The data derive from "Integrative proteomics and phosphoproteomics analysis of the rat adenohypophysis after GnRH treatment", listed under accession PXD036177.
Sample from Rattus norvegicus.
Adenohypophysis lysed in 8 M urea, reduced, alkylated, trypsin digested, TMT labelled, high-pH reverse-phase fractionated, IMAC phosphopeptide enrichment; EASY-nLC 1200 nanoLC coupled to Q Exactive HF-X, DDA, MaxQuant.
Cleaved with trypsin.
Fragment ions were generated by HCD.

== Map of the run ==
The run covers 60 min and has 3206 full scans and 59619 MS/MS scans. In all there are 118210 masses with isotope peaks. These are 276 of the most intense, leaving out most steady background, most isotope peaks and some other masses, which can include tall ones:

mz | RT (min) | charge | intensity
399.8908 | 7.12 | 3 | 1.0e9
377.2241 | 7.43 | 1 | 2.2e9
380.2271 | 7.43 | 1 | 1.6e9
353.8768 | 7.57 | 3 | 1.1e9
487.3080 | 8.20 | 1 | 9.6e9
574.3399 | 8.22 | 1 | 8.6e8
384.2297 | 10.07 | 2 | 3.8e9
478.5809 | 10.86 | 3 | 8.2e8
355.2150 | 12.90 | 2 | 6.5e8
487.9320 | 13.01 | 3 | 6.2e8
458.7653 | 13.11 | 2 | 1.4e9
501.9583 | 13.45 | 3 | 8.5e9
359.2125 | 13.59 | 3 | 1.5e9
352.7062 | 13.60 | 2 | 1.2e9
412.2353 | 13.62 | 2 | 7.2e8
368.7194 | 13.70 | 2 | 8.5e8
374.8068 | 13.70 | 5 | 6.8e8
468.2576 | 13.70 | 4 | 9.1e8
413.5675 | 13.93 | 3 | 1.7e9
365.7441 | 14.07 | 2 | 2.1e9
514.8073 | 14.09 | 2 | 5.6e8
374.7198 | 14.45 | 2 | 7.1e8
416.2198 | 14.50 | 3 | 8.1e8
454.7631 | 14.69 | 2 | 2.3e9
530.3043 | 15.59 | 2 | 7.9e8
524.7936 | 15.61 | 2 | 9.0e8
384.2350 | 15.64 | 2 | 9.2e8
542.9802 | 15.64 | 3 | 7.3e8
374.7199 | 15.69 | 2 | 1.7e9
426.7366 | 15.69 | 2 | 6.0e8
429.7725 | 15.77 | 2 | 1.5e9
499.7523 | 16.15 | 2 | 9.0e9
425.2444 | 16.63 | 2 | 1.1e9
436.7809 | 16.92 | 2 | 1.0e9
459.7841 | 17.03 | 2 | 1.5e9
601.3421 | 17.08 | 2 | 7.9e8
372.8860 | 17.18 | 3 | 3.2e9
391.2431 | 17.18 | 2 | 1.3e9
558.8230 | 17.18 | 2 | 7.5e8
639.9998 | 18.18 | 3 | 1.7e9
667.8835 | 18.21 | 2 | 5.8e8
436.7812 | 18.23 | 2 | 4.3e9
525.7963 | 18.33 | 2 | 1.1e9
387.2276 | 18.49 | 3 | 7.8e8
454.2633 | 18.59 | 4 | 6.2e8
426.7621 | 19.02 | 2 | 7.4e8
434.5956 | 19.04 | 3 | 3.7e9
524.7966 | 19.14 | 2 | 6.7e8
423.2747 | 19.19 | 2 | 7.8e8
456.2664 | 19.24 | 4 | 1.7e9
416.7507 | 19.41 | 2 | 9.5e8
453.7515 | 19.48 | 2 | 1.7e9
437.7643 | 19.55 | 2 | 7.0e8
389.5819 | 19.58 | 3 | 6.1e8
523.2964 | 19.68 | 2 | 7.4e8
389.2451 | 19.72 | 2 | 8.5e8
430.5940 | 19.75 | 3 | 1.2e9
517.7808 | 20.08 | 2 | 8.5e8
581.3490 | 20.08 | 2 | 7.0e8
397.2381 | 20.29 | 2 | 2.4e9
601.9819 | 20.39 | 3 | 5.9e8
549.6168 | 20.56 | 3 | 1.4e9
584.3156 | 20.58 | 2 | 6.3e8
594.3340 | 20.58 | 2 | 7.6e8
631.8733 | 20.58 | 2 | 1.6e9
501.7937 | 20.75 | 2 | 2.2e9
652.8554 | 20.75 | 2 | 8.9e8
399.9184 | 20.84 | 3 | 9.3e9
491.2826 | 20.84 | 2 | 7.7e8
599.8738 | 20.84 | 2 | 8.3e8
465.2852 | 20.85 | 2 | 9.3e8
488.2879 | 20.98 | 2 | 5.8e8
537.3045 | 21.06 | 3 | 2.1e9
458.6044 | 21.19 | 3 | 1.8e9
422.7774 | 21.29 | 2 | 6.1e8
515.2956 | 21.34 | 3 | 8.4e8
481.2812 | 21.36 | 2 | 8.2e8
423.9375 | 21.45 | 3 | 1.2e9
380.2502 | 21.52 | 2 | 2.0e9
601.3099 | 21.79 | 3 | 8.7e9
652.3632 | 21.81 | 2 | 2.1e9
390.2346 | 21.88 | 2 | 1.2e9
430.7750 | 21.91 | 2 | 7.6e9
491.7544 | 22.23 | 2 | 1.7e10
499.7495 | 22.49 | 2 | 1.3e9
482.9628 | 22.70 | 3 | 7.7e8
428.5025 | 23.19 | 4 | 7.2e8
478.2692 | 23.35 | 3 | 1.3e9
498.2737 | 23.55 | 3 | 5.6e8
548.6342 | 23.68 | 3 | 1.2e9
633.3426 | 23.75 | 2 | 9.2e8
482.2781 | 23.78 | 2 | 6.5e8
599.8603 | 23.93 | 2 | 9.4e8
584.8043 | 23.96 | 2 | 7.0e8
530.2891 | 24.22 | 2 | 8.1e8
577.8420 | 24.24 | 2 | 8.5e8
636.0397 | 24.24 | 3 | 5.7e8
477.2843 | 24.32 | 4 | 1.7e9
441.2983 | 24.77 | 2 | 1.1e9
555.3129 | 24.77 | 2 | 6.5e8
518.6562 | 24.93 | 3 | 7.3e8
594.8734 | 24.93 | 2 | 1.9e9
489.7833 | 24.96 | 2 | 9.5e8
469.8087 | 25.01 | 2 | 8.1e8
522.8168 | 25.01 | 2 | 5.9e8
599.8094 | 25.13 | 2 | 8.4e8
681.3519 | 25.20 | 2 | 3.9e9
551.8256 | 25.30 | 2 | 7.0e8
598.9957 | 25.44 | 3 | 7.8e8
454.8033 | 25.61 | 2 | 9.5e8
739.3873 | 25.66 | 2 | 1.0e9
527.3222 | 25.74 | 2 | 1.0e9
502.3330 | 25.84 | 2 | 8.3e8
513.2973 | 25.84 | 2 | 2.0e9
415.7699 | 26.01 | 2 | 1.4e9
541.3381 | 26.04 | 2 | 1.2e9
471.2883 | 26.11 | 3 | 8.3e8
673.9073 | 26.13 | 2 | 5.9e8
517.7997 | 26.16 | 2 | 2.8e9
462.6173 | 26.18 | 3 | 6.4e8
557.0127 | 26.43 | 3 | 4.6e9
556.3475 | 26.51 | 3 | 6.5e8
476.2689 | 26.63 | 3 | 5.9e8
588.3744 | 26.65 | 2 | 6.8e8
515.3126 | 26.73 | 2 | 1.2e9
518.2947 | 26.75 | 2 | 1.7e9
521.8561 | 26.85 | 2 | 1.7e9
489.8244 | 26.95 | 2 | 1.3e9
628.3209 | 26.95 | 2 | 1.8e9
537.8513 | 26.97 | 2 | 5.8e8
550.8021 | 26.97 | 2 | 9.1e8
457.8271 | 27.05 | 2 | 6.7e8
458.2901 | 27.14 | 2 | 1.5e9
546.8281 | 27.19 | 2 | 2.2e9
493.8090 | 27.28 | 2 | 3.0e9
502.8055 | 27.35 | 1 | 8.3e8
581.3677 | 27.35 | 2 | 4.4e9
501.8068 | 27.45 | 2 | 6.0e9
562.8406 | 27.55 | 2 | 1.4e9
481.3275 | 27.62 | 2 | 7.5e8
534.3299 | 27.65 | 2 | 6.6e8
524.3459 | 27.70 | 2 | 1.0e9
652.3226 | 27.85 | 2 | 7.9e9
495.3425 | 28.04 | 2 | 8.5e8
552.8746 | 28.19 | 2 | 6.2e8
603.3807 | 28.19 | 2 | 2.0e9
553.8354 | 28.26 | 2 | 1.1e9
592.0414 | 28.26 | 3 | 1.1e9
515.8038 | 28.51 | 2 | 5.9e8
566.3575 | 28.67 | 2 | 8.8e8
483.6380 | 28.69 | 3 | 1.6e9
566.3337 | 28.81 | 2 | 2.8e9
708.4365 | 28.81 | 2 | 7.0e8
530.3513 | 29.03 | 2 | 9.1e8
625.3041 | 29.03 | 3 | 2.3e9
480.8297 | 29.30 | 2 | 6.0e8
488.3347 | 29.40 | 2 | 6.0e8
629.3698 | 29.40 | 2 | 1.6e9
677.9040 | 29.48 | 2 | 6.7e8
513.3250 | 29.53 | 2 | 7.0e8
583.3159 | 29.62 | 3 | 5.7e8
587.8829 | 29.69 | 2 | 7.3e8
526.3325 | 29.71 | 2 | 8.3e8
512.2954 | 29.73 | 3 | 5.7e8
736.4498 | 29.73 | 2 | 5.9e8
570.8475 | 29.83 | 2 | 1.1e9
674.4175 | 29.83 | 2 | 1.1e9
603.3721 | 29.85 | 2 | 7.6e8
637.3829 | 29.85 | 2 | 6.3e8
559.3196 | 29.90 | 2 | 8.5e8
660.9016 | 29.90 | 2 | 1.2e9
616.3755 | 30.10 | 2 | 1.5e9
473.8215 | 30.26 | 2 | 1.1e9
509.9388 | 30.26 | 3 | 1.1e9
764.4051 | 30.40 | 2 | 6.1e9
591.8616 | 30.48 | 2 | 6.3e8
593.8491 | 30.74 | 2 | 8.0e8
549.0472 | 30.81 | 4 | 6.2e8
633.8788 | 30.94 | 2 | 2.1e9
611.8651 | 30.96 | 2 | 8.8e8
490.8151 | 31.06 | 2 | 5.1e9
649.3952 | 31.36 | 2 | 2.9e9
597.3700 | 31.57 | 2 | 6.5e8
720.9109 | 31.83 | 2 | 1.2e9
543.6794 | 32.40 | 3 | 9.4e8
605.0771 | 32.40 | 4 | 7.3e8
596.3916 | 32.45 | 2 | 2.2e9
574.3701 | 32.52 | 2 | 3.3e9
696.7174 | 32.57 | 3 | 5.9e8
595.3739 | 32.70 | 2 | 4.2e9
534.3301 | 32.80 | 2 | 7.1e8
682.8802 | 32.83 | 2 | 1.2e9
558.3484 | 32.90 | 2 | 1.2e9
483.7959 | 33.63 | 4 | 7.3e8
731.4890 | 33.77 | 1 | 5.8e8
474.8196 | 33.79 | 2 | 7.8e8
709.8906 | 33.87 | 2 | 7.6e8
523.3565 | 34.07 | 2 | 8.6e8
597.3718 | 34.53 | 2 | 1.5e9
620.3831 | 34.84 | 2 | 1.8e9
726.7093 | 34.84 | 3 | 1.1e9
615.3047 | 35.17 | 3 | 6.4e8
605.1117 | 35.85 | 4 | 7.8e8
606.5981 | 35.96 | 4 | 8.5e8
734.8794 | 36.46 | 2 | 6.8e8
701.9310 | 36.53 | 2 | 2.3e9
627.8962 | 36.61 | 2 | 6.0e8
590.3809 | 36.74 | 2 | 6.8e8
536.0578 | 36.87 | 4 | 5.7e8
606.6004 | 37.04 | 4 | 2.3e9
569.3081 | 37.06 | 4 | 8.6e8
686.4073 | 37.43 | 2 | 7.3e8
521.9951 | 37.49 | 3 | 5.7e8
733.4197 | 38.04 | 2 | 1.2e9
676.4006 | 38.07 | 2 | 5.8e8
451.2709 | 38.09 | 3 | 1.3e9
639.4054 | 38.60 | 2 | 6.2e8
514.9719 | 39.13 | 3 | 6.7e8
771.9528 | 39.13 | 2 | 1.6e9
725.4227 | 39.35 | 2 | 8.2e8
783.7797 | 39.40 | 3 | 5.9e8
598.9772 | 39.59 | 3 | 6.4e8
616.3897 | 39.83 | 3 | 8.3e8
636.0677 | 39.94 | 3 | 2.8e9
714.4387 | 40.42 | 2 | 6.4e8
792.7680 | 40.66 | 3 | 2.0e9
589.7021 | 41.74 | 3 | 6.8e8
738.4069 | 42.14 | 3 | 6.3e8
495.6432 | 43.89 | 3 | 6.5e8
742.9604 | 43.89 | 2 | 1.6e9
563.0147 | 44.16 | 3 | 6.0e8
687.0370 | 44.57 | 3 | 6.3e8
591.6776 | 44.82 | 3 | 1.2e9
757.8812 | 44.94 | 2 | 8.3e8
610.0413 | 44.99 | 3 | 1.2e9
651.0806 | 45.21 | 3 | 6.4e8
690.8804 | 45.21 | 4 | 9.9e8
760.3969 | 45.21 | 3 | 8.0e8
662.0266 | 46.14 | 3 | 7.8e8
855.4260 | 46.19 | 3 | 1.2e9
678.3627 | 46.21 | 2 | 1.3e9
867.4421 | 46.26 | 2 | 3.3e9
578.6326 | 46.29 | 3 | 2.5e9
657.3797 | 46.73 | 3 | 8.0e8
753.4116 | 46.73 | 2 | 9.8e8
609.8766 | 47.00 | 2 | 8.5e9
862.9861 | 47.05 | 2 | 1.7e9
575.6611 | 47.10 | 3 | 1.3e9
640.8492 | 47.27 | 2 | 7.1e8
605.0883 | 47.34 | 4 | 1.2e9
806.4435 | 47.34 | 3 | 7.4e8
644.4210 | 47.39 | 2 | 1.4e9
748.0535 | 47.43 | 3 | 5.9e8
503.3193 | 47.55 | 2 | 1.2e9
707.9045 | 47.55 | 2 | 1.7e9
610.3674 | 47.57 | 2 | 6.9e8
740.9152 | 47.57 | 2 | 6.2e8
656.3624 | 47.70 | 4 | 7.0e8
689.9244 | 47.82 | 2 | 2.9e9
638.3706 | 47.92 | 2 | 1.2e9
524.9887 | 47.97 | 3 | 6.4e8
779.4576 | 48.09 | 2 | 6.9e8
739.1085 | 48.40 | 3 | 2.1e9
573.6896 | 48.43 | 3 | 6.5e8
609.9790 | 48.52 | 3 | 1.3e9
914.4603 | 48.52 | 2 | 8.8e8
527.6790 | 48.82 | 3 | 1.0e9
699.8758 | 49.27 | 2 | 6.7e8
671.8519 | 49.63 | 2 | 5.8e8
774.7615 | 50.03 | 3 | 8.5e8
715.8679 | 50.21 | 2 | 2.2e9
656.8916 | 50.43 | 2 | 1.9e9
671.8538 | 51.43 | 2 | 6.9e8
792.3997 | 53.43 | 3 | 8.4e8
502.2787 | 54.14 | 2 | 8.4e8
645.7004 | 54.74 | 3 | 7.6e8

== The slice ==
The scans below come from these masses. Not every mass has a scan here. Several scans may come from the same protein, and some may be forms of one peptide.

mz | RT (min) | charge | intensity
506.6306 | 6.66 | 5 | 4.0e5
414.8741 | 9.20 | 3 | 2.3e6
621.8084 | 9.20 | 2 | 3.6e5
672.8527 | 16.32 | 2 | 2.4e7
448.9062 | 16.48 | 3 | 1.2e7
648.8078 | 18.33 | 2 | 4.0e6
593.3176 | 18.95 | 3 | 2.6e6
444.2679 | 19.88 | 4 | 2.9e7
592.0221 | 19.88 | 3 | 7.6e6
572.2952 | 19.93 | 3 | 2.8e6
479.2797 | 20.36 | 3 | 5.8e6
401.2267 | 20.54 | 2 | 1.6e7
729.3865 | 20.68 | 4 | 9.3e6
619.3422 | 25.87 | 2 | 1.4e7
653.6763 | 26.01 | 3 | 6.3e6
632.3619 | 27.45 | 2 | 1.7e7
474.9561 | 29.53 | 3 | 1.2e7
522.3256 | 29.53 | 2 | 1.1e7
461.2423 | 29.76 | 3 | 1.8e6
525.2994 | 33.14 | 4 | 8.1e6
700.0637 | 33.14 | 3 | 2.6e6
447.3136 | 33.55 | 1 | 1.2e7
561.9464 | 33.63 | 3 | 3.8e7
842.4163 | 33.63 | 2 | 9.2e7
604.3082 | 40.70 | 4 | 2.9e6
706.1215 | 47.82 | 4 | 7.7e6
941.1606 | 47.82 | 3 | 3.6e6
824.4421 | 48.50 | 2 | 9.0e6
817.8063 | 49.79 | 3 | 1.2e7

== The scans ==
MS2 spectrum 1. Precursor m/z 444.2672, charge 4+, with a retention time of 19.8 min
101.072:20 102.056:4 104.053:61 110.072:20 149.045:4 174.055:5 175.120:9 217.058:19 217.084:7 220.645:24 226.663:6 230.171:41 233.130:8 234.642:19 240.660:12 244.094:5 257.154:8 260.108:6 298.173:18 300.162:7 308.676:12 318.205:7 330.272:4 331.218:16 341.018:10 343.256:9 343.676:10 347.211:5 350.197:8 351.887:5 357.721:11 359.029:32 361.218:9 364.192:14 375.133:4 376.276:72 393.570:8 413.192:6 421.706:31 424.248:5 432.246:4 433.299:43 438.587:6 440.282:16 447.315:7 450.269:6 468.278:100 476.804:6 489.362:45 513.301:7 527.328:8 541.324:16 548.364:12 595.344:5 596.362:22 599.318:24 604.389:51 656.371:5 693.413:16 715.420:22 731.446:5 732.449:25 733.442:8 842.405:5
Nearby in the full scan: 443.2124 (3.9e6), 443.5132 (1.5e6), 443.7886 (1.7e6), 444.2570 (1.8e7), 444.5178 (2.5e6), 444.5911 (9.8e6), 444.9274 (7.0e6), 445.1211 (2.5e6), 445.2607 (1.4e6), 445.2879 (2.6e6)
Ion assignments: imm E (102.056), imm H (110.072), cleaved tag (230.171), b2++ (240.660), b3++ (298.173), b4+++ (318.205), b1 (343.256), y4++ (347.211), b5+++ (361.218), y1 (376.276), b6+++ (393.570), y2 (433.299), b4++ (476.804), b5++ (541.324), b3 (595.344), y3 (596.362), y4 (693.413)
Leading candidate: [TMT6plex]-IHDK[TMT6plex]EPYGK[TMT6plex]
Chance of being right: 99%
Lower-ranked matches: -
Source protein: Paternally-expressed gene 3 protein (Peg3, A0A8I5Y6D0)
Further peaks fit a co-eluting peptide: [TMT6plex]-THMQDLK[TMT6plex] [z=3] - b2 (468.278), y2 (489.362), b3 (599.318), y3 (604.389), y4 (732.449), b5 (842.405)

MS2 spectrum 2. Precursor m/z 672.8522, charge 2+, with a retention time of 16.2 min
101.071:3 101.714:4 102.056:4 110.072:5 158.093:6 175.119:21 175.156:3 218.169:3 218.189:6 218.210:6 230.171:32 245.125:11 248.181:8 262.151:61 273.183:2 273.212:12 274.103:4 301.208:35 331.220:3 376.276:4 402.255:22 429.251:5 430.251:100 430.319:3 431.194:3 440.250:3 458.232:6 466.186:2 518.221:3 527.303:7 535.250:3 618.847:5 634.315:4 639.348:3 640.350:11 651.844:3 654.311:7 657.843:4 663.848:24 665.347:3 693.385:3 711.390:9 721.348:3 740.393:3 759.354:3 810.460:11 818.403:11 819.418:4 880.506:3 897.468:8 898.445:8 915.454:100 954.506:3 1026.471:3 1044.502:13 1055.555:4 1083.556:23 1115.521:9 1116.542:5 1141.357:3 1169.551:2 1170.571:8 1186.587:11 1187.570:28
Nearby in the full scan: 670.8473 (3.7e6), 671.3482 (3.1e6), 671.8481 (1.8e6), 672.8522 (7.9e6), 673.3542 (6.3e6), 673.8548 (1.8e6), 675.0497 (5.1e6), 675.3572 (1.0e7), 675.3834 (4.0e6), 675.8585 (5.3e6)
Ion assignments: imm E (102.056), y1-NH3 (158.093), y1 (175.119), cleaved tag (230.171), y2-NH3 (245.125), y2 (262.151), a1 (273.212), internal SGE (274.103), b1 (301.208), a2 (402.255), b2 (430.251), y4-NH3 (431.194), y9++ (458.232), y5-NH3 (518.221), b3 (527.303), y5 (535.250), y6 (634.315), p-H2O++ (663.848), b5-H2O (693.385), b5 (711.390), y7 (721.348), b6 (810.460), y8 (818.403), y9 (915.454), b8 (954.506), y10 (1044.502), a9 (1055.555), b9 (1083.556)
Leading candidate: [TMT6plex]-AEPPSVSGESR
Chance of being right: 99%
Lower-ranked matches: -
Source protein: Paternally-expressed gene 3 protein (Peg3, A0A8I5Y6D0)

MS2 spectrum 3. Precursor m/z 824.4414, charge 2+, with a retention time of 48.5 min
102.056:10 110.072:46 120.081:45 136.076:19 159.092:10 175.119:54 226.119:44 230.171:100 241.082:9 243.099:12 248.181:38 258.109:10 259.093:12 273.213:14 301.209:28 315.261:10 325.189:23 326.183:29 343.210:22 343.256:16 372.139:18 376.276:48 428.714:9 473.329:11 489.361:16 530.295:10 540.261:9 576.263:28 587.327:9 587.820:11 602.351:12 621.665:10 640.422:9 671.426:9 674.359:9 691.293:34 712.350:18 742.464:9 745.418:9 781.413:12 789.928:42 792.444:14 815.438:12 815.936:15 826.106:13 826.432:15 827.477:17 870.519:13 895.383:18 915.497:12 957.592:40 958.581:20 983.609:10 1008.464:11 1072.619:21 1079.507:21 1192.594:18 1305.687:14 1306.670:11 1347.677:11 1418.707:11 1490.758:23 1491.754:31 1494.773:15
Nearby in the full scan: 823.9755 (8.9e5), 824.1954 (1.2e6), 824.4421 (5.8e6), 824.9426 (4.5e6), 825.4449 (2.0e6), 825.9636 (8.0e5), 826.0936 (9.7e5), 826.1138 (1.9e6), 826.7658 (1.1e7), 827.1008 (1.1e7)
Ion assignments: imm F (120.081), y1 (175.119), cleaved tag (230.171), a1 (273.213), b1 (301.209), y3-NH3 (326.183), y3 (343.210), b3 (576.263), y6 (640.422), b4 (691.293), p-H2O++ (815.438), p-NH3++ (815.936), b6 (895.383), y9 (957.592), b7 (1008.464), y10 (1072.619), b8 (1079.507), b9 (1192.594), b10 (1305.687), y12 (1347.677)
Leading candidate: [TMT6plex]-AC[Carbamidomethyl]DDGFIALLPAR
Chance of being right: 99%
Lower-ranked matches: -
Source protein: Paternally-expressed gene 3 protein (Peg3, A0A8I5Y6D0)

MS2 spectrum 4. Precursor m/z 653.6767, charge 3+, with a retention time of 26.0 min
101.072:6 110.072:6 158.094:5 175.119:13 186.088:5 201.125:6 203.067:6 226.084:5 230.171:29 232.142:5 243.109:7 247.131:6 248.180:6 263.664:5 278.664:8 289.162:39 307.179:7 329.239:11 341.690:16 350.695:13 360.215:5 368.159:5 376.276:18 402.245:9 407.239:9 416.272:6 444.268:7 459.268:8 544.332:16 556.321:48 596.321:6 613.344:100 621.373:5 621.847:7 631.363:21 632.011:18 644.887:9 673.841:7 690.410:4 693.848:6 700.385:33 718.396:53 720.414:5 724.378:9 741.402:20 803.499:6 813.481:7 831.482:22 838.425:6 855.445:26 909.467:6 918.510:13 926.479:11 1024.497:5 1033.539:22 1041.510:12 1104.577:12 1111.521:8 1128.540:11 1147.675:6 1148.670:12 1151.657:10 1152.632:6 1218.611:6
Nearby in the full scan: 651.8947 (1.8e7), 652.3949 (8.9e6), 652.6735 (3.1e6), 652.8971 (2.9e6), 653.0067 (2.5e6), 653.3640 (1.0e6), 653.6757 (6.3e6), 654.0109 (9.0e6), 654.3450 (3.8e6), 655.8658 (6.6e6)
Ion assignments: imm Q (101.072), y1-NH3 (158.094), y1 (175.119), internal AN (186.088), internal SL (201.125), internal SD (203.067), cleaved tag (230.171), y2 (232.142), internal NQ (243.109), y6++ (278.664), y3 (289.162), y7++ (307.179), b1 (329.239), y4 (402.245), b2 (416.272), y5 (459.268), b3 (544.332), y6 (556.321), y7-NH3 (596.321), y7 (613.344), b4 (631.363), b5-H2O (700.385), b5 (718.396), y8-NH3 (724.378), y8 (741.402), b6 (831.482), y9-NH3 (838.425), y9 (855.445), b7 (918.510), y10 (926.479), b8 (1033.539), y11 (1041.510), b9 (1104.577), y12-NH3 (1111.521), y12 (1128.540), b10 (1218.611)
Leading candidate: [TMT6plex]-VSQSSLSDANQGPGLGGR
Chance of being right: 99%
Lower-ranked matches: -
Source protein: Tripartite motif-containing 66 (Trim66, F1M6Z0)

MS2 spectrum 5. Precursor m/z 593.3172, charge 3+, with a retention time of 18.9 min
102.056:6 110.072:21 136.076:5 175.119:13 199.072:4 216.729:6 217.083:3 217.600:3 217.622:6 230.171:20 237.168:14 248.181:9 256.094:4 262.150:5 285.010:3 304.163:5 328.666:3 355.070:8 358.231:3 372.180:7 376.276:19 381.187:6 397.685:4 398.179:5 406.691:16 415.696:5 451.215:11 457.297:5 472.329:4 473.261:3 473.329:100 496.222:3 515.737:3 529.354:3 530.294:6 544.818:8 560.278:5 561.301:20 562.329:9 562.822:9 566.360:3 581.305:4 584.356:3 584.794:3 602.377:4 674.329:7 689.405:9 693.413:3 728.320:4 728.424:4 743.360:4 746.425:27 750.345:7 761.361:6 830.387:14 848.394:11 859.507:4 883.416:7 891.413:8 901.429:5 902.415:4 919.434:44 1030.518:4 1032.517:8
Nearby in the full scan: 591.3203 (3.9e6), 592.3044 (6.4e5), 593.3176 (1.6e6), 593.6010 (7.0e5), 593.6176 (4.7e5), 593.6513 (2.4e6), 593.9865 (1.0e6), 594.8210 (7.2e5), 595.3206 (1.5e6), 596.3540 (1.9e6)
Ion assignments: imm E (102.056), internal SE-H2O (199.072), internal SE (217.083), cleaved tag (230.171), y2++ (237.168), y1 (376.276), b2 (473.261), y2 (473.329), y3-H2O (584.356), y3 (602.377), b4 (674.329), y4 (689.405), b5-H2O (743.360), y5 (746.425), b5 (761.361), b6-H2O (830.387), b6 (848.394), y6 (859.507), b7-H2O (901.429), b7-NH3 (902.415), b7 (919.434), b8 (1032.517)
Leading candidate: [TMT6plex]-ENSNSSAIGSEPK[TMT6plex]
Chance of being right: 99%
Lower-ranked matches: -
Source protein: Tripartite motif-containing 66 (Trim66, F1M6Z0)

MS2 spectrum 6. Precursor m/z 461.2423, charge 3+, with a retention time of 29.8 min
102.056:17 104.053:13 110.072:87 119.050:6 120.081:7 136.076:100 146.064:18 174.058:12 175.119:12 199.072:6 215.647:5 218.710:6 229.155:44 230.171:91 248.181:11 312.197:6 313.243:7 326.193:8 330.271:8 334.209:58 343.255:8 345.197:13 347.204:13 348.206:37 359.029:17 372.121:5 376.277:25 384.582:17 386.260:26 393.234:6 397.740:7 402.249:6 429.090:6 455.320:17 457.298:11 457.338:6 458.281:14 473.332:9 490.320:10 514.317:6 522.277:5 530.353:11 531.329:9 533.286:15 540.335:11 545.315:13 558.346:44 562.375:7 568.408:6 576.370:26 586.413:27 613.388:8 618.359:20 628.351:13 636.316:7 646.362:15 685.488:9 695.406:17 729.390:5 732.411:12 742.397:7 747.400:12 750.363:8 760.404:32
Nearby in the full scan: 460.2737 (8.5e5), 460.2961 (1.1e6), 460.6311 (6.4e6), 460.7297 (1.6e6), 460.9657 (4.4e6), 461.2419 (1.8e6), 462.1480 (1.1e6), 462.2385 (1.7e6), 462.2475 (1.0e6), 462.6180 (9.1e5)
Ion assignments: imm E (102.056), imm M (104.053), imm Y (136.076), y1 (175.119), cleaved tag (230.171), b1 (393.234), y3 (402.249), b2 (522.277), y4 (533.286), b3 (636.316), b4 (750.363)
Leading candidate: [TMT6plex]-YENNVMNIR
Chance of being right: 99%
Lower-ranked matches: -
Source protein: Protein phosphatase 3 catalytic subunit alpha (Ppp3ca, P63329) (or a close relative)

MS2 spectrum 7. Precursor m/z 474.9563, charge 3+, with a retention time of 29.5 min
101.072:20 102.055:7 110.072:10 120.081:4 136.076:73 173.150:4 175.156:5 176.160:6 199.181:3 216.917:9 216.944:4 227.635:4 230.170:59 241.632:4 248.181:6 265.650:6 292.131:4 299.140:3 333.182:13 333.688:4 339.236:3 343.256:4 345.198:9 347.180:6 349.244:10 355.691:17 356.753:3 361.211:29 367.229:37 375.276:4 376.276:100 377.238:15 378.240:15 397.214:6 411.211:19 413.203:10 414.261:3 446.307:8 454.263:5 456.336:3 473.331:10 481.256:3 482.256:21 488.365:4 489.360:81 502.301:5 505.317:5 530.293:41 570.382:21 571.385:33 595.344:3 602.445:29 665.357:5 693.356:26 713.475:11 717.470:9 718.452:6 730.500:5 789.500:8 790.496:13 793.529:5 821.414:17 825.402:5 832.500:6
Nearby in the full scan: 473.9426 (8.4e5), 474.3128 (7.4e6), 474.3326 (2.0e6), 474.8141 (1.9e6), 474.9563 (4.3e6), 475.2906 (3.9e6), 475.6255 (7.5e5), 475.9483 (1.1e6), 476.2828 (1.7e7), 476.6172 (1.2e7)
Ion assignments: imm Q (101.072), imm H (110.072), imm Y (136.076), cleaved tag (230.170), b2++ (265.650), internal YQ (292.131), a1 (339.236), b3++ (347.180), b1 (367.229), y1 (376.276), b4++ (411.211), y2 (489.360), a2 (502.301), b2 (530.293), y3 (602.445), a3 (665.357), b3 (693.356), y4-NH3 (713.475), y4 (730.500), b4 (821.414)
Leading candidate: [TMT6plex]-HYYQIIK[TMT6plex]
Chance of being right: 99%
Lower-ranked matches: -
Source protein: Tripartite motif-containing 66 (Trim66, F1M6Z0)

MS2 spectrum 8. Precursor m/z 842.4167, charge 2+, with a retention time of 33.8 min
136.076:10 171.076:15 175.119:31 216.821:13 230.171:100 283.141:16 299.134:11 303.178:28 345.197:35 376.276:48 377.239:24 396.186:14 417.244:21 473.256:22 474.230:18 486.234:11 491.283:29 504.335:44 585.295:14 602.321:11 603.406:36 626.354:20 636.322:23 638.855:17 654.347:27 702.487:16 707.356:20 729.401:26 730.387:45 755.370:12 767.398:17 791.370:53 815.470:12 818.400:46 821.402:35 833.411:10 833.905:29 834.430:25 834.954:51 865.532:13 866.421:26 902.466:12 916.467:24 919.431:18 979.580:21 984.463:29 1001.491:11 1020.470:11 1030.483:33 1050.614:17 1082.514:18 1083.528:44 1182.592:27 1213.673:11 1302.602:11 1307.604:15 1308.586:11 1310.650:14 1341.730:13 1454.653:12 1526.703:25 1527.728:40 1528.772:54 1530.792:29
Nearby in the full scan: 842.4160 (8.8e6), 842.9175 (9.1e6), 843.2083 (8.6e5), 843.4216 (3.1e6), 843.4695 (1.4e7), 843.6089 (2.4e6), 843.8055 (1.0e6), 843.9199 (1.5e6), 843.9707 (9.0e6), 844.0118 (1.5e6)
Ion assignments: imm Y (136.076), y1 (175.119), cleaved tag (230.171), y3 (303.178), b1 (377.239), y5-NH3 (486.234), b2 (491.283), y6-NH3 (585.295), y6 (602.321), a3 (626.354), b3 (654.347), y8 (818.400), p-H2O++ (833.411), p-NH3++ (833.905), b5 (866.421), y10 (1030.483), b7 (1082.514), y12 (1307.604)
Leading candidate: [TMT6plex]-FNYPDSEVAEAGR
Chance of being right: 99%
Lower-ranked matches: -
Source protein: Tripartite motif-containing 66 (Trim66, F1M6Z0)

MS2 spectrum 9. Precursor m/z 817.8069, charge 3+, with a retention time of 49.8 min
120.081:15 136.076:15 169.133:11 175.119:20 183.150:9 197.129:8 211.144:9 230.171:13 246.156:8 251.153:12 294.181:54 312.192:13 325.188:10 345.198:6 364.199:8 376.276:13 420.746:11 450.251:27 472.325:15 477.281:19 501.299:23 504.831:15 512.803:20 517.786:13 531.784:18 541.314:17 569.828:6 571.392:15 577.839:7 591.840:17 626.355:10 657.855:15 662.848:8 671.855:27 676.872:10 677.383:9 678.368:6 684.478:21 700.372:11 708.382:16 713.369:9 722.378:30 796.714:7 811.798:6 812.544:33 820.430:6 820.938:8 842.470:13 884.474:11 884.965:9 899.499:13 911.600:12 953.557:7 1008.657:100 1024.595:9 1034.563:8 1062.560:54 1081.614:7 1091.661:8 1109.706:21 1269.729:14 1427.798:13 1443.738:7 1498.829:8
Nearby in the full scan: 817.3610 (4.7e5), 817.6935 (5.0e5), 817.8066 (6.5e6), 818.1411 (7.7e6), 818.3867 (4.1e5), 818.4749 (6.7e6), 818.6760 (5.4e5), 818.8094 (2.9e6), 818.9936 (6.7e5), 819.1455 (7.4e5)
Ion assignments: internal PV-CO (169.133), y1 (175.119), internal PV (197.129), cleaved tag (230.171), b2++ (251.153), internal PVQ (325.188), b4++ (364.199), b5++ (420.746), y4 (472.325), b6++ (477.281), b2 (501.299), y9++ (504.831), b7++ (512.803), b8++ (541.314), y5 (571.392), b9++ (591.840), y11-H2O++ (626.355), b10-H2O++ (662.848), b10++ (671.855), y12-NH3++ (677.383), y6 (684.478), b11-H2O++ (713.369), b11++ (722.378), p-H2O+++ (811.798), y7 (812.544), b13++ (820.430), b13++ 13C (820.938), b14++ (884.474), y8 (911.600), b6 (953.557), y9 (1008.657), b7 (1024.595), b8 (1081.614), y10 (1109.706), y11 (1269.729), y13 (1427.798), b11 (1443.738), y14 (1498.829)
Leading candidate: [TMT6plex]-RDPELLAGTC[Carbamidomethyl]TPVQLVALIR
Chance of being right: 99%
Lower-ranked matches: -
Source protein: Multiple inositol polyphosphate phosphatase 1 (Minpp1, O35217)

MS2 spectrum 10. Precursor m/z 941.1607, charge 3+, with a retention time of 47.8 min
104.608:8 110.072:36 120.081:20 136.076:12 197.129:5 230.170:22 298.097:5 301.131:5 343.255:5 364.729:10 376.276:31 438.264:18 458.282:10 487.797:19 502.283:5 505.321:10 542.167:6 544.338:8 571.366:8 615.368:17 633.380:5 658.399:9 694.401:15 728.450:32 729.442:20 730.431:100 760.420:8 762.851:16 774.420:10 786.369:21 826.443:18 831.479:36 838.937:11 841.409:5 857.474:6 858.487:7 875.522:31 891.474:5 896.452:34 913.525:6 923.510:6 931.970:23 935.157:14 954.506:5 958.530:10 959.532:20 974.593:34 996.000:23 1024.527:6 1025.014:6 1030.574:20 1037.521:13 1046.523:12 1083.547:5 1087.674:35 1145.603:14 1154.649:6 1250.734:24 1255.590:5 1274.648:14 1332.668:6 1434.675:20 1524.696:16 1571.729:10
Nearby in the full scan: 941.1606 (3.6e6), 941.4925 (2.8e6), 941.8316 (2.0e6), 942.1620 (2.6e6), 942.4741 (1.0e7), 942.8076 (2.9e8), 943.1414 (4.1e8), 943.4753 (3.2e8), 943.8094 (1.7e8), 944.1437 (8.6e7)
Ion assignments: imm H (110.072), imm F (120.081), imm Y (136.076), cleaved tag (230.170), internal HC[Carbamidomethyl] (298.097), internal YH (301.131), y1 (376.276), b3 (502.283), y2 (505.321), internal HC[Carbamidomethyl]ED (542.167), b4 (615.368), y3 (633.380), b10++ (694.401), b5 (728.450), y4 (730.431), b11++ (774.420), y11++ (786.369), y5 (831.479), b12++ (838.937), b6-NH3 (858.487), b6 (875.522), b13++ (896.452), b14++ (931.970), p-H2O+++ (935.157), y6 (959.532), b7 (974.593), b15++ (996.000), y7 (1030.574), b16-H2O++ (1037.521), b16++ (1046.523), b8 (1087.674), y8 (1145.603), b9 (1250.734), y9 (1274.648), y10 (1434.675), y11 (1571.729)
Leading candidate: [TMT6plex]-ASNLIFVLYHC[Carbamidomethyl]EDAQTPQEK[TMT6plex]
Chance of being right: 99%
Lower-ranked matches: -
Source protein: Multiple inositol polyphosphate phosphatase 1 (Minpp1, O35217)

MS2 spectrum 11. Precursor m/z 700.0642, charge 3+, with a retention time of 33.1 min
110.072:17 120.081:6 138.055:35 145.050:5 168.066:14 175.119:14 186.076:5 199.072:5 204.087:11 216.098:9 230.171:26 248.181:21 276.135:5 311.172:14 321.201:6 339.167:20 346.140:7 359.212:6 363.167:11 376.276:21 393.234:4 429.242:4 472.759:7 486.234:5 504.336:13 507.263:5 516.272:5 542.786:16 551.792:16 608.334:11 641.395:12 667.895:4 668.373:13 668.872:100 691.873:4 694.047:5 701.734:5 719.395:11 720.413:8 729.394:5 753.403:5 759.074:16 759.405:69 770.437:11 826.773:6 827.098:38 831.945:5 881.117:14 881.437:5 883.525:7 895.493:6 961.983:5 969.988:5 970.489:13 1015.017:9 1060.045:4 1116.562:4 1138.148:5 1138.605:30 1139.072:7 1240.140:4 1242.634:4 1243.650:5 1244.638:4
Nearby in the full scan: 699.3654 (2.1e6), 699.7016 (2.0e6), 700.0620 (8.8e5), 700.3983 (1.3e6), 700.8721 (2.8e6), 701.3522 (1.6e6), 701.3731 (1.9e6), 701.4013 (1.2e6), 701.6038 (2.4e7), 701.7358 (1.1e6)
Ion assignments: imm H (110.072), imm F (120.081), cleaved tag (230.171), y3++ (321.201), b1 (359.212), y1 (376.276), b5++ (429.242), b6++ (472.759), y2 (504.336), b7-H2O++ (507.263), b7++ (516.272), b8-H2O++ (542.786), b8++ (551.792), b9++ (608.334), y3 (641.395), b4 (720.413), b11++ (729.394), y4-NH3 (753.403), y4 (770.437), y5 (883.525)
Leading candidate: [TMT6plex]-ETFLHSSALIEHQK[TMT6plex]
Chance of being right: 99%
Lower-ranked matches: -
Source protein: Paternally-expressed gene 3 protein (Peg3, A0A8I5Y6D0)

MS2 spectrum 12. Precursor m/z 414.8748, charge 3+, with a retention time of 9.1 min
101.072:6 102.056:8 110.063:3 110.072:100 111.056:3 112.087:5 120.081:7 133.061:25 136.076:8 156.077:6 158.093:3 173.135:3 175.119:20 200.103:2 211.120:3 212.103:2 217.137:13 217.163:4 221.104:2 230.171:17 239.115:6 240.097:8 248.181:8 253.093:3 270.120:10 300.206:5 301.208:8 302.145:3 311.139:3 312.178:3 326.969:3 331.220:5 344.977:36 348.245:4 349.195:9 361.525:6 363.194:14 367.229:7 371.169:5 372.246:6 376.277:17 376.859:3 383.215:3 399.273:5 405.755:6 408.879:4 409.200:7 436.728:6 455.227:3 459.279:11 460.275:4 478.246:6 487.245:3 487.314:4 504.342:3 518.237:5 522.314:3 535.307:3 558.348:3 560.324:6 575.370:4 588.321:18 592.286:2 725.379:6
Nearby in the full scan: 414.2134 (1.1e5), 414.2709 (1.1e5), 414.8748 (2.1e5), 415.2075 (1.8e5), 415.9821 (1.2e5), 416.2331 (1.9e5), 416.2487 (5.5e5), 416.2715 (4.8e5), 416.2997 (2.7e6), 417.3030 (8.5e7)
Ion assignments: imm Q (101.072), imm E (102.056), imm H (110.072), imm F (120.081), y1 (133.061), internal TH-CO (211.120), internal TH-H2O (221.104), cleaved tag (230.171), internal TH (239.115), y2-NH3 (253.093), y2 (270.120), b1 (331.220), b4++ (363.194), y3 (371.169), p-NH3+++ (409.200), b5++ (436.728), b2 (459.279), b6-H2O++ (478.246), b6++ (487.245), y4 (518.237), a3 (560.324), b3 (588.321), b4 (725.379)
Leading candidate: [TMT6plex]-TQEHFTHN
Chance of being right: 99%
Lower-ranked matches: -
Source protein: Protein phosphatase 3 catalytic subunit alpha (Ppp3ca, P63329)

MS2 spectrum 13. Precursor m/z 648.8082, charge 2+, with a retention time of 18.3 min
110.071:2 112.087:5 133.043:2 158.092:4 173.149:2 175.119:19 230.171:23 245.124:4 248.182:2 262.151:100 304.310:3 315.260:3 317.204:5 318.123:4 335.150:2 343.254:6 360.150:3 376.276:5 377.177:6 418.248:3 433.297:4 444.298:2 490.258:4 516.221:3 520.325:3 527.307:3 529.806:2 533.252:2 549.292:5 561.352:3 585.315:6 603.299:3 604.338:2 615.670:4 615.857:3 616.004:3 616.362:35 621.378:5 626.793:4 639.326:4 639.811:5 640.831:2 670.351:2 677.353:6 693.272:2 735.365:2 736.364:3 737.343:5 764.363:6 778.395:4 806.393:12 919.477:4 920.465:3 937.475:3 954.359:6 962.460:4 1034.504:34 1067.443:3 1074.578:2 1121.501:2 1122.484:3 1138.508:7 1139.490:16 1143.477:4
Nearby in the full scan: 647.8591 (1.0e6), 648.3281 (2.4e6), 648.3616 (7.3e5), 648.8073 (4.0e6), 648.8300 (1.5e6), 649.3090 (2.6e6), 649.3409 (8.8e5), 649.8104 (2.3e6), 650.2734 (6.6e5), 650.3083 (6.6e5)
Ion assignments: imm R-NH3 (112.087), imm C(cam) (133.043), y1-NH3 (158.092), y1 (175.119), cleaved tag (230.171), a1 (315.260), y2-NH3 (318.123), y2 (335.150), b1 (343.254), b2 (444.298), y4-NH3 (516.221), y4 (533.252), b3 (604.338), p-H2O++ (639.811), y5 (693.272), a4 (736.364), b4 (764.363), y7 (954.359), b6 (962.460), b7 (1122.484)
Leading candidate: [TMT6plex]-LTC[Carbamidomethyl]C[Carbamidomethyl]PTC[Carbamidomethyl]R
Chance of being right: 99%
Lower-ranked matches: -
Source protein: E3 ubiquitin-protein ligase SIAH1 (Siah1, Q920M9)

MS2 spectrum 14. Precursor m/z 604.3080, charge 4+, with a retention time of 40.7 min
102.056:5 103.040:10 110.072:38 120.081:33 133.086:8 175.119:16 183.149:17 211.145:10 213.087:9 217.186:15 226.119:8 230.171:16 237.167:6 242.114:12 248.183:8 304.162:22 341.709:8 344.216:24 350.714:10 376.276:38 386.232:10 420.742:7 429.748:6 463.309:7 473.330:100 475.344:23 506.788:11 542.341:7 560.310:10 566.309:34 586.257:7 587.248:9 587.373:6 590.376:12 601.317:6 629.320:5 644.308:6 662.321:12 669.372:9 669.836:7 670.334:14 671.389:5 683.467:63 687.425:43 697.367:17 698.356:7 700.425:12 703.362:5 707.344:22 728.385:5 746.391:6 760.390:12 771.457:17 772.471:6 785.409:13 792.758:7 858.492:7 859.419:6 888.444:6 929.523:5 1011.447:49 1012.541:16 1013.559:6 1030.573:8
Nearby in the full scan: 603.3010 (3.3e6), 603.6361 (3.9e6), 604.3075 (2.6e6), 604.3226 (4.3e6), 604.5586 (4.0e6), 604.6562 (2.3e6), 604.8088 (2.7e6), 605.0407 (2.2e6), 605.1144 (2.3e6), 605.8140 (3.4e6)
Ion assignments: imm H (110.072), imm F (120.081), y1 (175.119), cleaved tag (230.171), b3 (560.310), y4 (566.309), a4 (669.372), b4 (697.367), b17+++ (698.356), y5 (703.362), b11++ (707.344), y6 (760.390), y15++ (859.419), y7 (888.444)
Leading candidate: [TMT6plex]-LGC[Carbamidomethyl]HPQTGFADIQGHPFFR
Chance of being right: 99%
Lower-ranked matches: -
Source protein: Protein kinase C iota type (Prkci, F1M7Y5)
Further peaks fit a co-eluting peptide: [TMT6plex]-LQTQASATVPIPK[TMT6plex] [z=3] - y1 (376.276), y2 (473.330), y4 (683.467), b4 (700.425), b5 (771.457), b6 (858.492), b7 (929.523), b8 (1030.573)

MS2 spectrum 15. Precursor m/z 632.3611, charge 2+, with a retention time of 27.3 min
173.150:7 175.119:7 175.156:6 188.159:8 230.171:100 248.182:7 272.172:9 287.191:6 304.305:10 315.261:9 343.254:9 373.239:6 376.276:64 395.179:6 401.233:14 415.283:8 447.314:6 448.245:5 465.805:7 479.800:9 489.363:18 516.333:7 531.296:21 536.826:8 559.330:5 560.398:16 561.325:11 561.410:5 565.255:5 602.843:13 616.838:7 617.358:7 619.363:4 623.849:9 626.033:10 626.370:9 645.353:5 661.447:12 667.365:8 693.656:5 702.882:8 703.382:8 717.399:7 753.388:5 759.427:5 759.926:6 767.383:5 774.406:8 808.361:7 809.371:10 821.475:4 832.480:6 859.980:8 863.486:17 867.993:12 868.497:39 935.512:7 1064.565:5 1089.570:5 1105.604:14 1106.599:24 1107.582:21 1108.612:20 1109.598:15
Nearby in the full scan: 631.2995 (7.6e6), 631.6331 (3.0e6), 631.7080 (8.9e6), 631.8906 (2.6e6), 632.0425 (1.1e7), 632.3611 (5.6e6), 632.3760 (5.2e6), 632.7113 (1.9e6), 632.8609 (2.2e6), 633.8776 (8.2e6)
Ion assignments: cleaved tag (230.171), b1 (287.191), a2 (373.239), y1 (376.276), b2 (401.233), a4 (617.358), y3 (619.363), p-NH3++ (623.849), b4 (645.353), b5 (774.406), y5 (863.486)
Leading candidate: [TMT6plex]-GNPFENK[TMT6plex]
Chance of being right: 95%
Lower-ranked matches: -
Source protein: Paternally-expressed gene 3 protein (Peg3, A0A8I5Y6D0)

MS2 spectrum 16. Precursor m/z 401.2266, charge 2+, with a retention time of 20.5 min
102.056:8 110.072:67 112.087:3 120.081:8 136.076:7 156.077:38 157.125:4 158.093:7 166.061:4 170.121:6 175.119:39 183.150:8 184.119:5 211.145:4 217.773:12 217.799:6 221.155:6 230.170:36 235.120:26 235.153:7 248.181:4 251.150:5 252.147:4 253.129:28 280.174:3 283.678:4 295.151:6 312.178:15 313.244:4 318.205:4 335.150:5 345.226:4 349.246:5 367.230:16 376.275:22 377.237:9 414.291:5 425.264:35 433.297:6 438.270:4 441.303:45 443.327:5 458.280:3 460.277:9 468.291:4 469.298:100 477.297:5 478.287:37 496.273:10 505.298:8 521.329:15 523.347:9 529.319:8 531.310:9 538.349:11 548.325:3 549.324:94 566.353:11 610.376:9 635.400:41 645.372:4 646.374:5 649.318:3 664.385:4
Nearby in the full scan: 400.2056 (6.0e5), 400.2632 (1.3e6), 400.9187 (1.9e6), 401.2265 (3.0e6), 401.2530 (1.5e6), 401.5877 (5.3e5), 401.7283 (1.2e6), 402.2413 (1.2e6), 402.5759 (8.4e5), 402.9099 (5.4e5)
Ion assignments: none
Leading candidate: unidentified

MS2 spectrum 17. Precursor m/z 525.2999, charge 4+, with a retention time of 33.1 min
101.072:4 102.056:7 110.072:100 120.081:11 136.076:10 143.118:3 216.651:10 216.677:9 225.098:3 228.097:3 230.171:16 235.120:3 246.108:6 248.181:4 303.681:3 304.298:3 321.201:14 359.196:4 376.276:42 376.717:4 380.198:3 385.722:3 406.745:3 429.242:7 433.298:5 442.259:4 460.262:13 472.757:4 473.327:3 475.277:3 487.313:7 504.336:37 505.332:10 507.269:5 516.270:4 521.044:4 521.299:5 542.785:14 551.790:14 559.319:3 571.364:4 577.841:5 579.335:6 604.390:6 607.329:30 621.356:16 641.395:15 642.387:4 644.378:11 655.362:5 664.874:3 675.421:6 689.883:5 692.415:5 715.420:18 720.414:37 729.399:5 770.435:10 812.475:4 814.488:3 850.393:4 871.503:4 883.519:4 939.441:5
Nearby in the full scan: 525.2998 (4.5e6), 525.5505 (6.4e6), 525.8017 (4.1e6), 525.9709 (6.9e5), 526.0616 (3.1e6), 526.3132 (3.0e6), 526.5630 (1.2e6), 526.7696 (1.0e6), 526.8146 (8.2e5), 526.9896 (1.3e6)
Same neutral mass as scan 11, in a different charge state and at about the same time. The peaks in common include that scan's b8++, b11++, y1, y2, y3, y3++, y4 and y5.
Ion assignments: imm Q (101.072), imm E (102.056), imm H (110.072), imm F (120.081), internal HS (225.098), internal SSA-H2O (228.097), cleaved tag (230.171), internal SSA (246.108), y3++ (321.201), internal SSAL (359.196), y1 (376.276), y4-H2O++ (376.717), y4++ (385.722), b5++ (429.242), y5++ (442.259), b2 (460.262), b6++ (472.757), y2-NH3 (487.313), y2 (504.336), b7-H2O++ (507.269), b7++ (516.270), p-NH3++++ (521.044), p-NH3++++ 13C (521.299), b8-H2O++ (542.785), b8++ (551.790), y8++ (577.841), a3 (579.335), b3 (607.329), y9++ (621.356), y3 (641.395), b10++ (664.874), y10++ (689.883), a4 (692.415), b4 (720.414), b11++ (729.399), y4 (770.435), y5 (883.519)
Leading candidate: [TMT6plex]-ETFLHSSALIEHQK[TMT6plex]
Chance of being right: 99%
Lower-ranked matches: -
Source protein: Paternally-expressed gene 3 protein (Peg3, A0A8I5Y6D0)

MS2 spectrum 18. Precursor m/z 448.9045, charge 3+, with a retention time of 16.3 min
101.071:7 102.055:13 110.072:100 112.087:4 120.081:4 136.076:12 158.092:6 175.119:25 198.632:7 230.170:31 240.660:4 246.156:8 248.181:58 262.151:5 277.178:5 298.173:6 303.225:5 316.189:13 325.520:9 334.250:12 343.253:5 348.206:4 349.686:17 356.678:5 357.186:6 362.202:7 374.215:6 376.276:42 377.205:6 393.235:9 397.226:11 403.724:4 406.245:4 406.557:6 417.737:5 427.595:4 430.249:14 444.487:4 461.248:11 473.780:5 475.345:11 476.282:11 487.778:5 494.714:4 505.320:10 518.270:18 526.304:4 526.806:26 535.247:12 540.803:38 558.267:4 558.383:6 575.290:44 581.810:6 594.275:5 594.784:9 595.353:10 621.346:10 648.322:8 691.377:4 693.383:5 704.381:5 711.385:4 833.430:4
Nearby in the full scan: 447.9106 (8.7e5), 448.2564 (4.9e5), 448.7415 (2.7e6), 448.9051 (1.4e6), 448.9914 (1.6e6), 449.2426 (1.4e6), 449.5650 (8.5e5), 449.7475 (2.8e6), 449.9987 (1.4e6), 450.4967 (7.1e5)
The same neutral mass as scan 2, in a different charge state and at about the same time. The peaks in common include scan 2's b2, b5, y1, y2 and y5.
Ion assignments: imm E (102.055), imm R-NH3 (112.087), y1-NH3 (158.092), y1 (175.119), cleaved tag (230.170), y2 (262.151), b2 (430.249), y5 (535.247), b5-H2O (693.383), b5 (711.385)
Leading candidate: [TMT6plex]-AEPPSVSGESR
Chance of being right: 90%
Lower-ranked matches: -
Source protein: Paternally-expressed gene 3 protein (Peg3, A0A8I5Y6D0)

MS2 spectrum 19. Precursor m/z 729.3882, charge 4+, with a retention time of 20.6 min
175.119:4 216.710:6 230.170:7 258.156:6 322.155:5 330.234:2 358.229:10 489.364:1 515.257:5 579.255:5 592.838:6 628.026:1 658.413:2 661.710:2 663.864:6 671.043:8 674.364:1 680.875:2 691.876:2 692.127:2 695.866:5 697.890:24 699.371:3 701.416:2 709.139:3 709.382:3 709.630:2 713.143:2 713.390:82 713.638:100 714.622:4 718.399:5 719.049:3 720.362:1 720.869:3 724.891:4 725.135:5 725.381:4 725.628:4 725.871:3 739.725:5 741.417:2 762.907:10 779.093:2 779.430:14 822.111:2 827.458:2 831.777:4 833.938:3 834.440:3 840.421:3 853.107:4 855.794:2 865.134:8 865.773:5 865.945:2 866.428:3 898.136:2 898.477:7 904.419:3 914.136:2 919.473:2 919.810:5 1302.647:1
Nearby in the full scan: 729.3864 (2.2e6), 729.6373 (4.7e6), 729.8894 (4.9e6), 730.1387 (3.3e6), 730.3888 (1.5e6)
Ion assignments: y1 (175.119), cleaved tag (230.170), y2-CH4SO (258.156), y2 (322.155), a1 (330.234), b1 (358.229), y4-CH4SO (515.257), y4 (579.255), b6++ (592.838), b10+++ (628.026), y9-CH4SO++ (663.864), b11+++ (671.043), y9++ (695.866), p-CH4SO++++ (713.390), p-CH4SO++++ 13C (713.638), p-H2O++++ (724.891), p-NH3++++ (725.135), p-NH3++++ 13C (725.381), p-NH3++++ 13C2 (725.628), y14+++ (739.725), b9++ (762.907), b14+++ (779.430), b15+++ (822.111), y7-CH4SO (840.421), y17+++ (853.107), b16+++ (865.134), y7 (904.419), b17+++ (914.136)
Leading candidate: [TMT6plex]-QPQDK[TMT6plex]EPQDK[TMT6plex]EPLDQEM[Oxidation]R
Chance of being right: 99%
Lower-ranked matches: -
Source protein: Paternally-expressed gene 3 protein (Peg3, A0A8I5Y6D0)

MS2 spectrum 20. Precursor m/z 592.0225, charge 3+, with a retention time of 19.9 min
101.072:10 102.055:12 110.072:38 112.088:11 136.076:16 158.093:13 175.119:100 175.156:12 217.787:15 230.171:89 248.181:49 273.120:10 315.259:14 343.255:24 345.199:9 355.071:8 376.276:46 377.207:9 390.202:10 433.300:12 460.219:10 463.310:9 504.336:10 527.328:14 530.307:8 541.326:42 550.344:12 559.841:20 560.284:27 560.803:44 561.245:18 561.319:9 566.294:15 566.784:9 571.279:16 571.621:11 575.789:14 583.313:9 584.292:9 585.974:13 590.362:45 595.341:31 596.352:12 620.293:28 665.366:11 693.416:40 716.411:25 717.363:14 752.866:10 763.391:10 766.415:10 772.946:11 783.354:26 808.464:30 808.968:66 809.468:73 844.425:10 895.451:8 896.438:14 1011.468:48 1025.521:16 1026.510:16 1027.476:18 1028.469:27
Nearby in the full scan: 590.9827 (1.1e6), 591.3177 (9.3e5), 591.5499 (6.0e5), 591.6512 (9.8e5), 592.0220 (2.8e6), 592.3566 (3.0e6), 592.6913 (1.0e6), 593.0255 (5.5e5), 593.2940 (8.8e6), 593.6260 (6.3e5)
The same neutral mass as scan 1, in a different charge state and at about the same time. Recurring here: that scan's b1, b3, b5++, y1, y2, y3 and y4.
Ion assignments: imm E (102.055), imm H (110.072), imm Y (136.076), cleaved tag (230.171), a1 (315.259), b1 (343.255), y1 (376.276), y2 (433.300), b5++ (541.326), y6++ (590.362), b3 (595.341), y3 (596.352), y4 (693.416), y8++ (716.411)
Leading candidate: [TMT6plex]-IHDK[TMT6plex]EPYGK[TMT6plex]
Chance of being right: 99%
Lower-ranked matches: -
Source protein: Paternally-expressed gene 3 protein (Peg3, A0A8I5Y6D0)

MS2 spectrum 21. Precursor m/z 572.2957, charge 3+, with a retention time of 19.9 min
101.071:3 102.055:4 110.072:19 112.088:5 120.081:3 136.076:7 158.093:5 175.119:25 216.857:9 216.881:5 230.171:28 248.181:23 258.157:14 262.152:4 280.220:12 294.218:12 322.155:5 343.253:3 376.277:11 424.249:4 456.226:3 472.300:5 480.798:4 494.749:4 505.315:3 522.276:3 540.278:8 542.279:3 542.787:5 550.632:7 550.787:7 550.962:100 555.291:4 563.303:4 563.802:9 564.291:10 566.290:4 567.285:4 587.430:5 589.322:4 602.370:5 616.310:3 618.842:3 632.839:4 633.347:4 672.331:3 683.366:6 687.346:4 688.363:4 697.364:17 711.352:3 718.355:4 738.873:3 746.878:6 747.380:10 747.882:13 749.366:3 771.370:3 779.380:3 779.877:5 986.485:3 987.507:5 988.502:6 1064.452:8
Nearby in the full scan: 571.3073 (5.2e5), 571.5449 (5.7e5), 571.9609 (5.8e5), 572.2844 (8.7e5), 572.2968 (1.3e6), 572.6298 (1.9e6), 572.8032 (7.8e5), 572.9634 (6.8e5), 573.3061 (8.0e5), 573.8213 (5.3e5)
Ion assignments: imm E (102.055), imm R-NH3 (112.088), imm F (120.081), y1-NH3 (158.093), y1 (175.119), cleaved tag (230.171), y2-CH4SO (258.157), b1++ (294.218), y2 (322.155), b4++ (480.798), p-CH4SO+++ (550.962), p-H2O+++ (566.290), b1 (587.430), b6++ (589.322), b7++ (632.839), b8-H2O++ (688.363), b8++ (697.364), y9-CH4SO (1064.452)
Leading candidate: [TMT6plex]-K[TMT6plex]PFEC[Carbamidomethyl]GSEM[Oxidation]R
Chance of being right: 70%
Lower-ranked matches: none of these 30%
Source protein: Paternally-expressed gene 3 protein (Peg3, A0A8I5Y6D0), if the peptide is right

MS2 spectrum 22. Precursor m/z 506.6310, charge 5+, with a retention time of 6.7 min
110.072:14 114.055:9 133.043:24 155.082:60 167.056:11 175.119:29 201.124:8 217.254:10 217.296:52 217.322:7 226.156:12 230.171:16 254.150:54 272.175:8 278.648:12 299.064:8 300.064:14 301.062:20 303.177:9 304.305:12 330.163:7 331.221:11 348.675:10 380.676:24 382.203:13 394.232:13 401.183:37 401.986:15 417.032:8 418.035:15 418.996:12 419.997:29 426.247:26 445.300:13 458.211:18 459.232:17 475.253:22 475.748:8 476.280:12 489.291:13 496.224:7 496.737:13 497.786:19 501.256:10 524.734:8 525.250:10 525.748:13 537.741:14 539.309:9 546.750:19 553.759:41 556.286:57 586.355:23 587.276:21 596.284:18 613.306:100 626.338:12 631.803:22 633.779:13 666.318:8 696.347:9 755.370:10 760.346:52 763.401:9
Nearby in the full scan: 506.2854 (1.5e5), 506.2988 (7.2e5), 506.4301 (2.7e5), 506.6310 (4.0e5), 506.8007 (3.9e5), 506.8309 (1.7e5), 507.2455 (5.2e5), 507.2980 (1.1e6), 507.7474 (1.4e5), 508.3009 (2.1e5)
Ion assignments: imm H (110.072), imm C(cam) (133.043), y1 (175.119), cleaved tag (230.171), y6++ (382.203), y8-H2O++ (459.232), b7++ (496.224), y9++ (496.737), b3-H2O (501.256), y10++ (525.250), y10++ 13C (525.748), b8-H2O++ (537.741), y4 (539.309), b8++ (546.750), y11++ (553.759), b9-H2O++ (587.276), b9++ (596.284), y5 (626.338), b10++ (631.803), y12++ (633.779), y15-H2O++ (760.346), y6 (763.401)
Leading candidate: [TMT6plex]-DSSTM[Oxidation]SHTVAC[Carbamidomethyl]GGGGDHSHQVR via the M+1 peak
Chance of being right: 98%
Lower-ranked matches: -
Source protein: Protein kinase C iota type (Prkci, F1M7Y5)

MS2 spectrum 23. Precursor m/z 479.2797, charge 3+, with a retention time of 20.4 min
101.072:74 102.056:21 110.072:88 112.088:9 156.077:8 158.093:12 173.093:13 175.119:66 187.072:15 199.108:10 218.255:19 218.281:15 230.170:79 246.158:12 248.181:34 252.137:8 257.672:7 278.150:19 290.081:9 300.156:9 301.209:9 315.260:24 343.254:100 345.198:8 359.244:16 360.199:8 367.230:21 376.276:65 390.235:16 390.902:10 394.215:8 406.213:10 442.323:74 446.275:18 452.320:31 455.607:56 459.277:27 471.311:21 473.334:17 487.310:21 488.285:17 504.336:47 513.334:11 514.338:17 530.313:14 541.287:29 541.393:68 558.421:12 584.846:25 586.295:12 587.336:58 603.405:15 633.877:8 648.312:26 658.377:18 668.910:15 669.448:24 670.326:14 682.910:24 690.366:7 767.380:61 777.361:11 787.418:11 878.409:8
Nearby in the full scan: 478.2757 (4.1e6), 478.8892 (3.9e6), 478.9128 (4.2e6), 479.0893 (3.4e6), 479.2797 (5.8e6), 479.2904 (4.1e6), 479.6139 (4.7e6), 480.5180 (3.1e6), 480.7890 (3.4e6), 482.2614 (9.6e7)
Ion assignments: imm Q (101.072), imm E (102.056), imm H (110.072), imm R-NH3 (112.088), y1-NH3 (158.093), y1 (175.119), cleaved tag (230.170), a1 (315.260), b1 (343.254), b2 (442.323), y4 (541.287), b3 (541.393), b4 (669.448), y5 (670.326), y6 (767.380), y7-NH3 (878.409)
Leading candidate: [TMT6plex]-IVVQPETQHR
Chance of being right: 99%
Lower-ranked matches: -
Source protein: Nuclear factor of activated T-cells 5 (Nfat5, D3ZGB1)
Further peaks fit a co-eluting peptide: [TMT6plex]-ASAAGAEC[Carbamidomethyl]ELAR [z=3] - y2 (246.158), b3 (459.277), y4 (488.285), b4 (530.313), b5 (587.336), y5 (648.312), b6 (658.377), y6 (777.361), b7 (787.418)

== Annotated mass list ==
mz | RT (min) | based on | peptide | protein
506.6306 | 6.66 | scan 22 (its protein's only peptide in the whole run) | [TMT6plex]-DSSTM[Oxidation]SHTVAC[Carbamidomethyl]GGGGDHSHQVR via the M+1 peak | Prkci (rests on one peptide)
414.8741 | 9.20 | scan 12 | [TMT6plex]-TQEHFTHN | Ppp3ca
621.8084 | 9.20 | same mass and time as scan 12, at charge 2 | [TMT6plex]-TQEHFTHN | Ppp3ca
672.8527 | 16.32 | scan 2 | [TMT6plex]-AEPPSVSGESR | Peg3
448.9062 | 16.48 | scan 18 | [TMT6plex]-AEPPSVSGESR | Peg3
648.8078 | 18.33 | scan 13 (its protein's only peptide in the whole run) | [TMT6plex]-LTC[Carbamidomethyl]C[Carbamidomethyl]PTC[Carbamidomethyl]R | Siah1 (rests on one peptide)
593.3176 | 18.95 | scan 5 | [TMT6plex]-ENSNSSAIGSEPK[TMT6plex] | Trim66
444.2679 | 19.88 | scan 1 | [TMT6plex]-IHDK[TMT6plex]EPYGK[TMT6plex] | Peg3
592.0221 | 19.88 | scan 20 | [TMT6plex]-IHDK[TMT6plex]EPYGK[TMT6plex] | Peg3
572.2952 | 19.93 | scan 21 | [TMT6plex]-K[TMT6plex]PFEC[Carbamidomethyl]GSEM[Oxidation]R (uncertain) | Peg3, if the peptide is right
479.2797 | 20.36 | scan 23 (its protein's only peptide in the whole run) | [TMT6plex]-IVVQPETQHR | Nfat5 (rests on one peptide)
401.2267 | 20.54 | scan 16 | no label | -
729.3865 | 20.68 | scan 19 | [TMT6plex]-QPQDK[TMT6plex]EPQDK[TMT6plex]EPLDQEM[Oxidation]R | Peg3
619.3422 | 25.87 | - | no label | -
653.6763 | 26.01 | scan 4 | [TMT6plex]-VSQSSLSDANQGPGLGGR | Trim66
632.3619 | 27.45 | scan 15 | [TMT6plex]-GNPFENK[TMT6plex] | Peg3
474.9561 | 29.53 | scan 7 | [TMT6plex]-HYYQIIK[TMT6plex] | Trim66
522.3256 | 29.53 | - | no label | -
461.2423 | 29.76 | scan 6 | [TMT6plex]-YENNVMNIR | Ppp3ca (or a close relative)
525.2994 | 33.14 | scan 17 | [TMT6plex]-ETFLHSSALIEHQK[TMT6plex] | Peg3
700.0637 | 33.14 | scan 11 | [TMT6plex]-ETFLHSSALIEHQK[TMT6plex] | Peg3
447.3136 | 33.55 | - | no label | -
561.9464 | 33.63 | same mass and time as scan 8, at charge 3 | [TMT6plex]-FNYPDSEVAEAGR | Trim66
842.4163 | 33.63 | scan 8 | [TMT6plex]-FNYPDSEVAEAGR | Trim66
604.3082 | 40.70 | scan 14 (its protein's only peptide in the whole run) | [TMT6plex]-LGC[Carbamidomethyl]HPQTGFADIQGHPFFR | Prkci (rests on one peptide)
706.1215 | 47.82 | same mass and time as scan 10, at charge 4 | [TMT6plex]-ASNLIFVLYHC[Carbamidomethyl]EDAQTPQEK[TMT6plex] | Minpp1
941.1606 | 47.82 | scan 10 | [TMT6plex]-ASNLIFVLYHC[Carbamidomethyl]EDAQTPQEK[TMT6plex] | Minpp1
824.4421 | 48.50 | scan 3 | [TMT6plex]-AC[Carbamidomethyl]DDGFIALLPAR | Peg3
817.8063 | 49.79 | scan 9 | [TMT6plex]-RDPELLAGTC[Carbamidomethyl]TPVQLVALIR | Minpp1

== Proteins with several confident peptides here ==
- Scans 1, 2, 3, 11, 15, 17, 18, 19 and 20: 6 peptides of Paternally-expressed gene 3 protein (Peg3, A0A8I5Y6D0). These scans cover residues 524-537, 630-636, 868-878, 1036-1044, 1095-1112 and 1268-1280 of its 1660 residues. Scan 21 may belong here too.
- Scans 4, 5, 7 and 8: 4 peptides of Tripartite motif-containing 66 (Trim66, F1M6Z0). These scans cover residues 979-991, 1043-1060, 1208-1214 and 1254-1266 of its 1354 residues.
- Scans 6 and 12: 2 peptides of Protein phosphatase 3 catalytic subunit alpha (Ppp3ca, P63329). These scans cover residues 244-251 and 324-332 of its 521 residues. 1 of the peptides could also come from a close relative.
- Scans 9 and 10: 2 peptides of Multiple inositol polyphosphate phosphatase 1 (Minpp1, O35217). These scans cover residues 69-88 and 406-425 of its 481 residues.
- Scans 14 and 22: 2 peptides of Protein kinase C iota type (Prkci, F1M7Y5). These scans cover residues 6-27 and 505-523 of its 596 residues.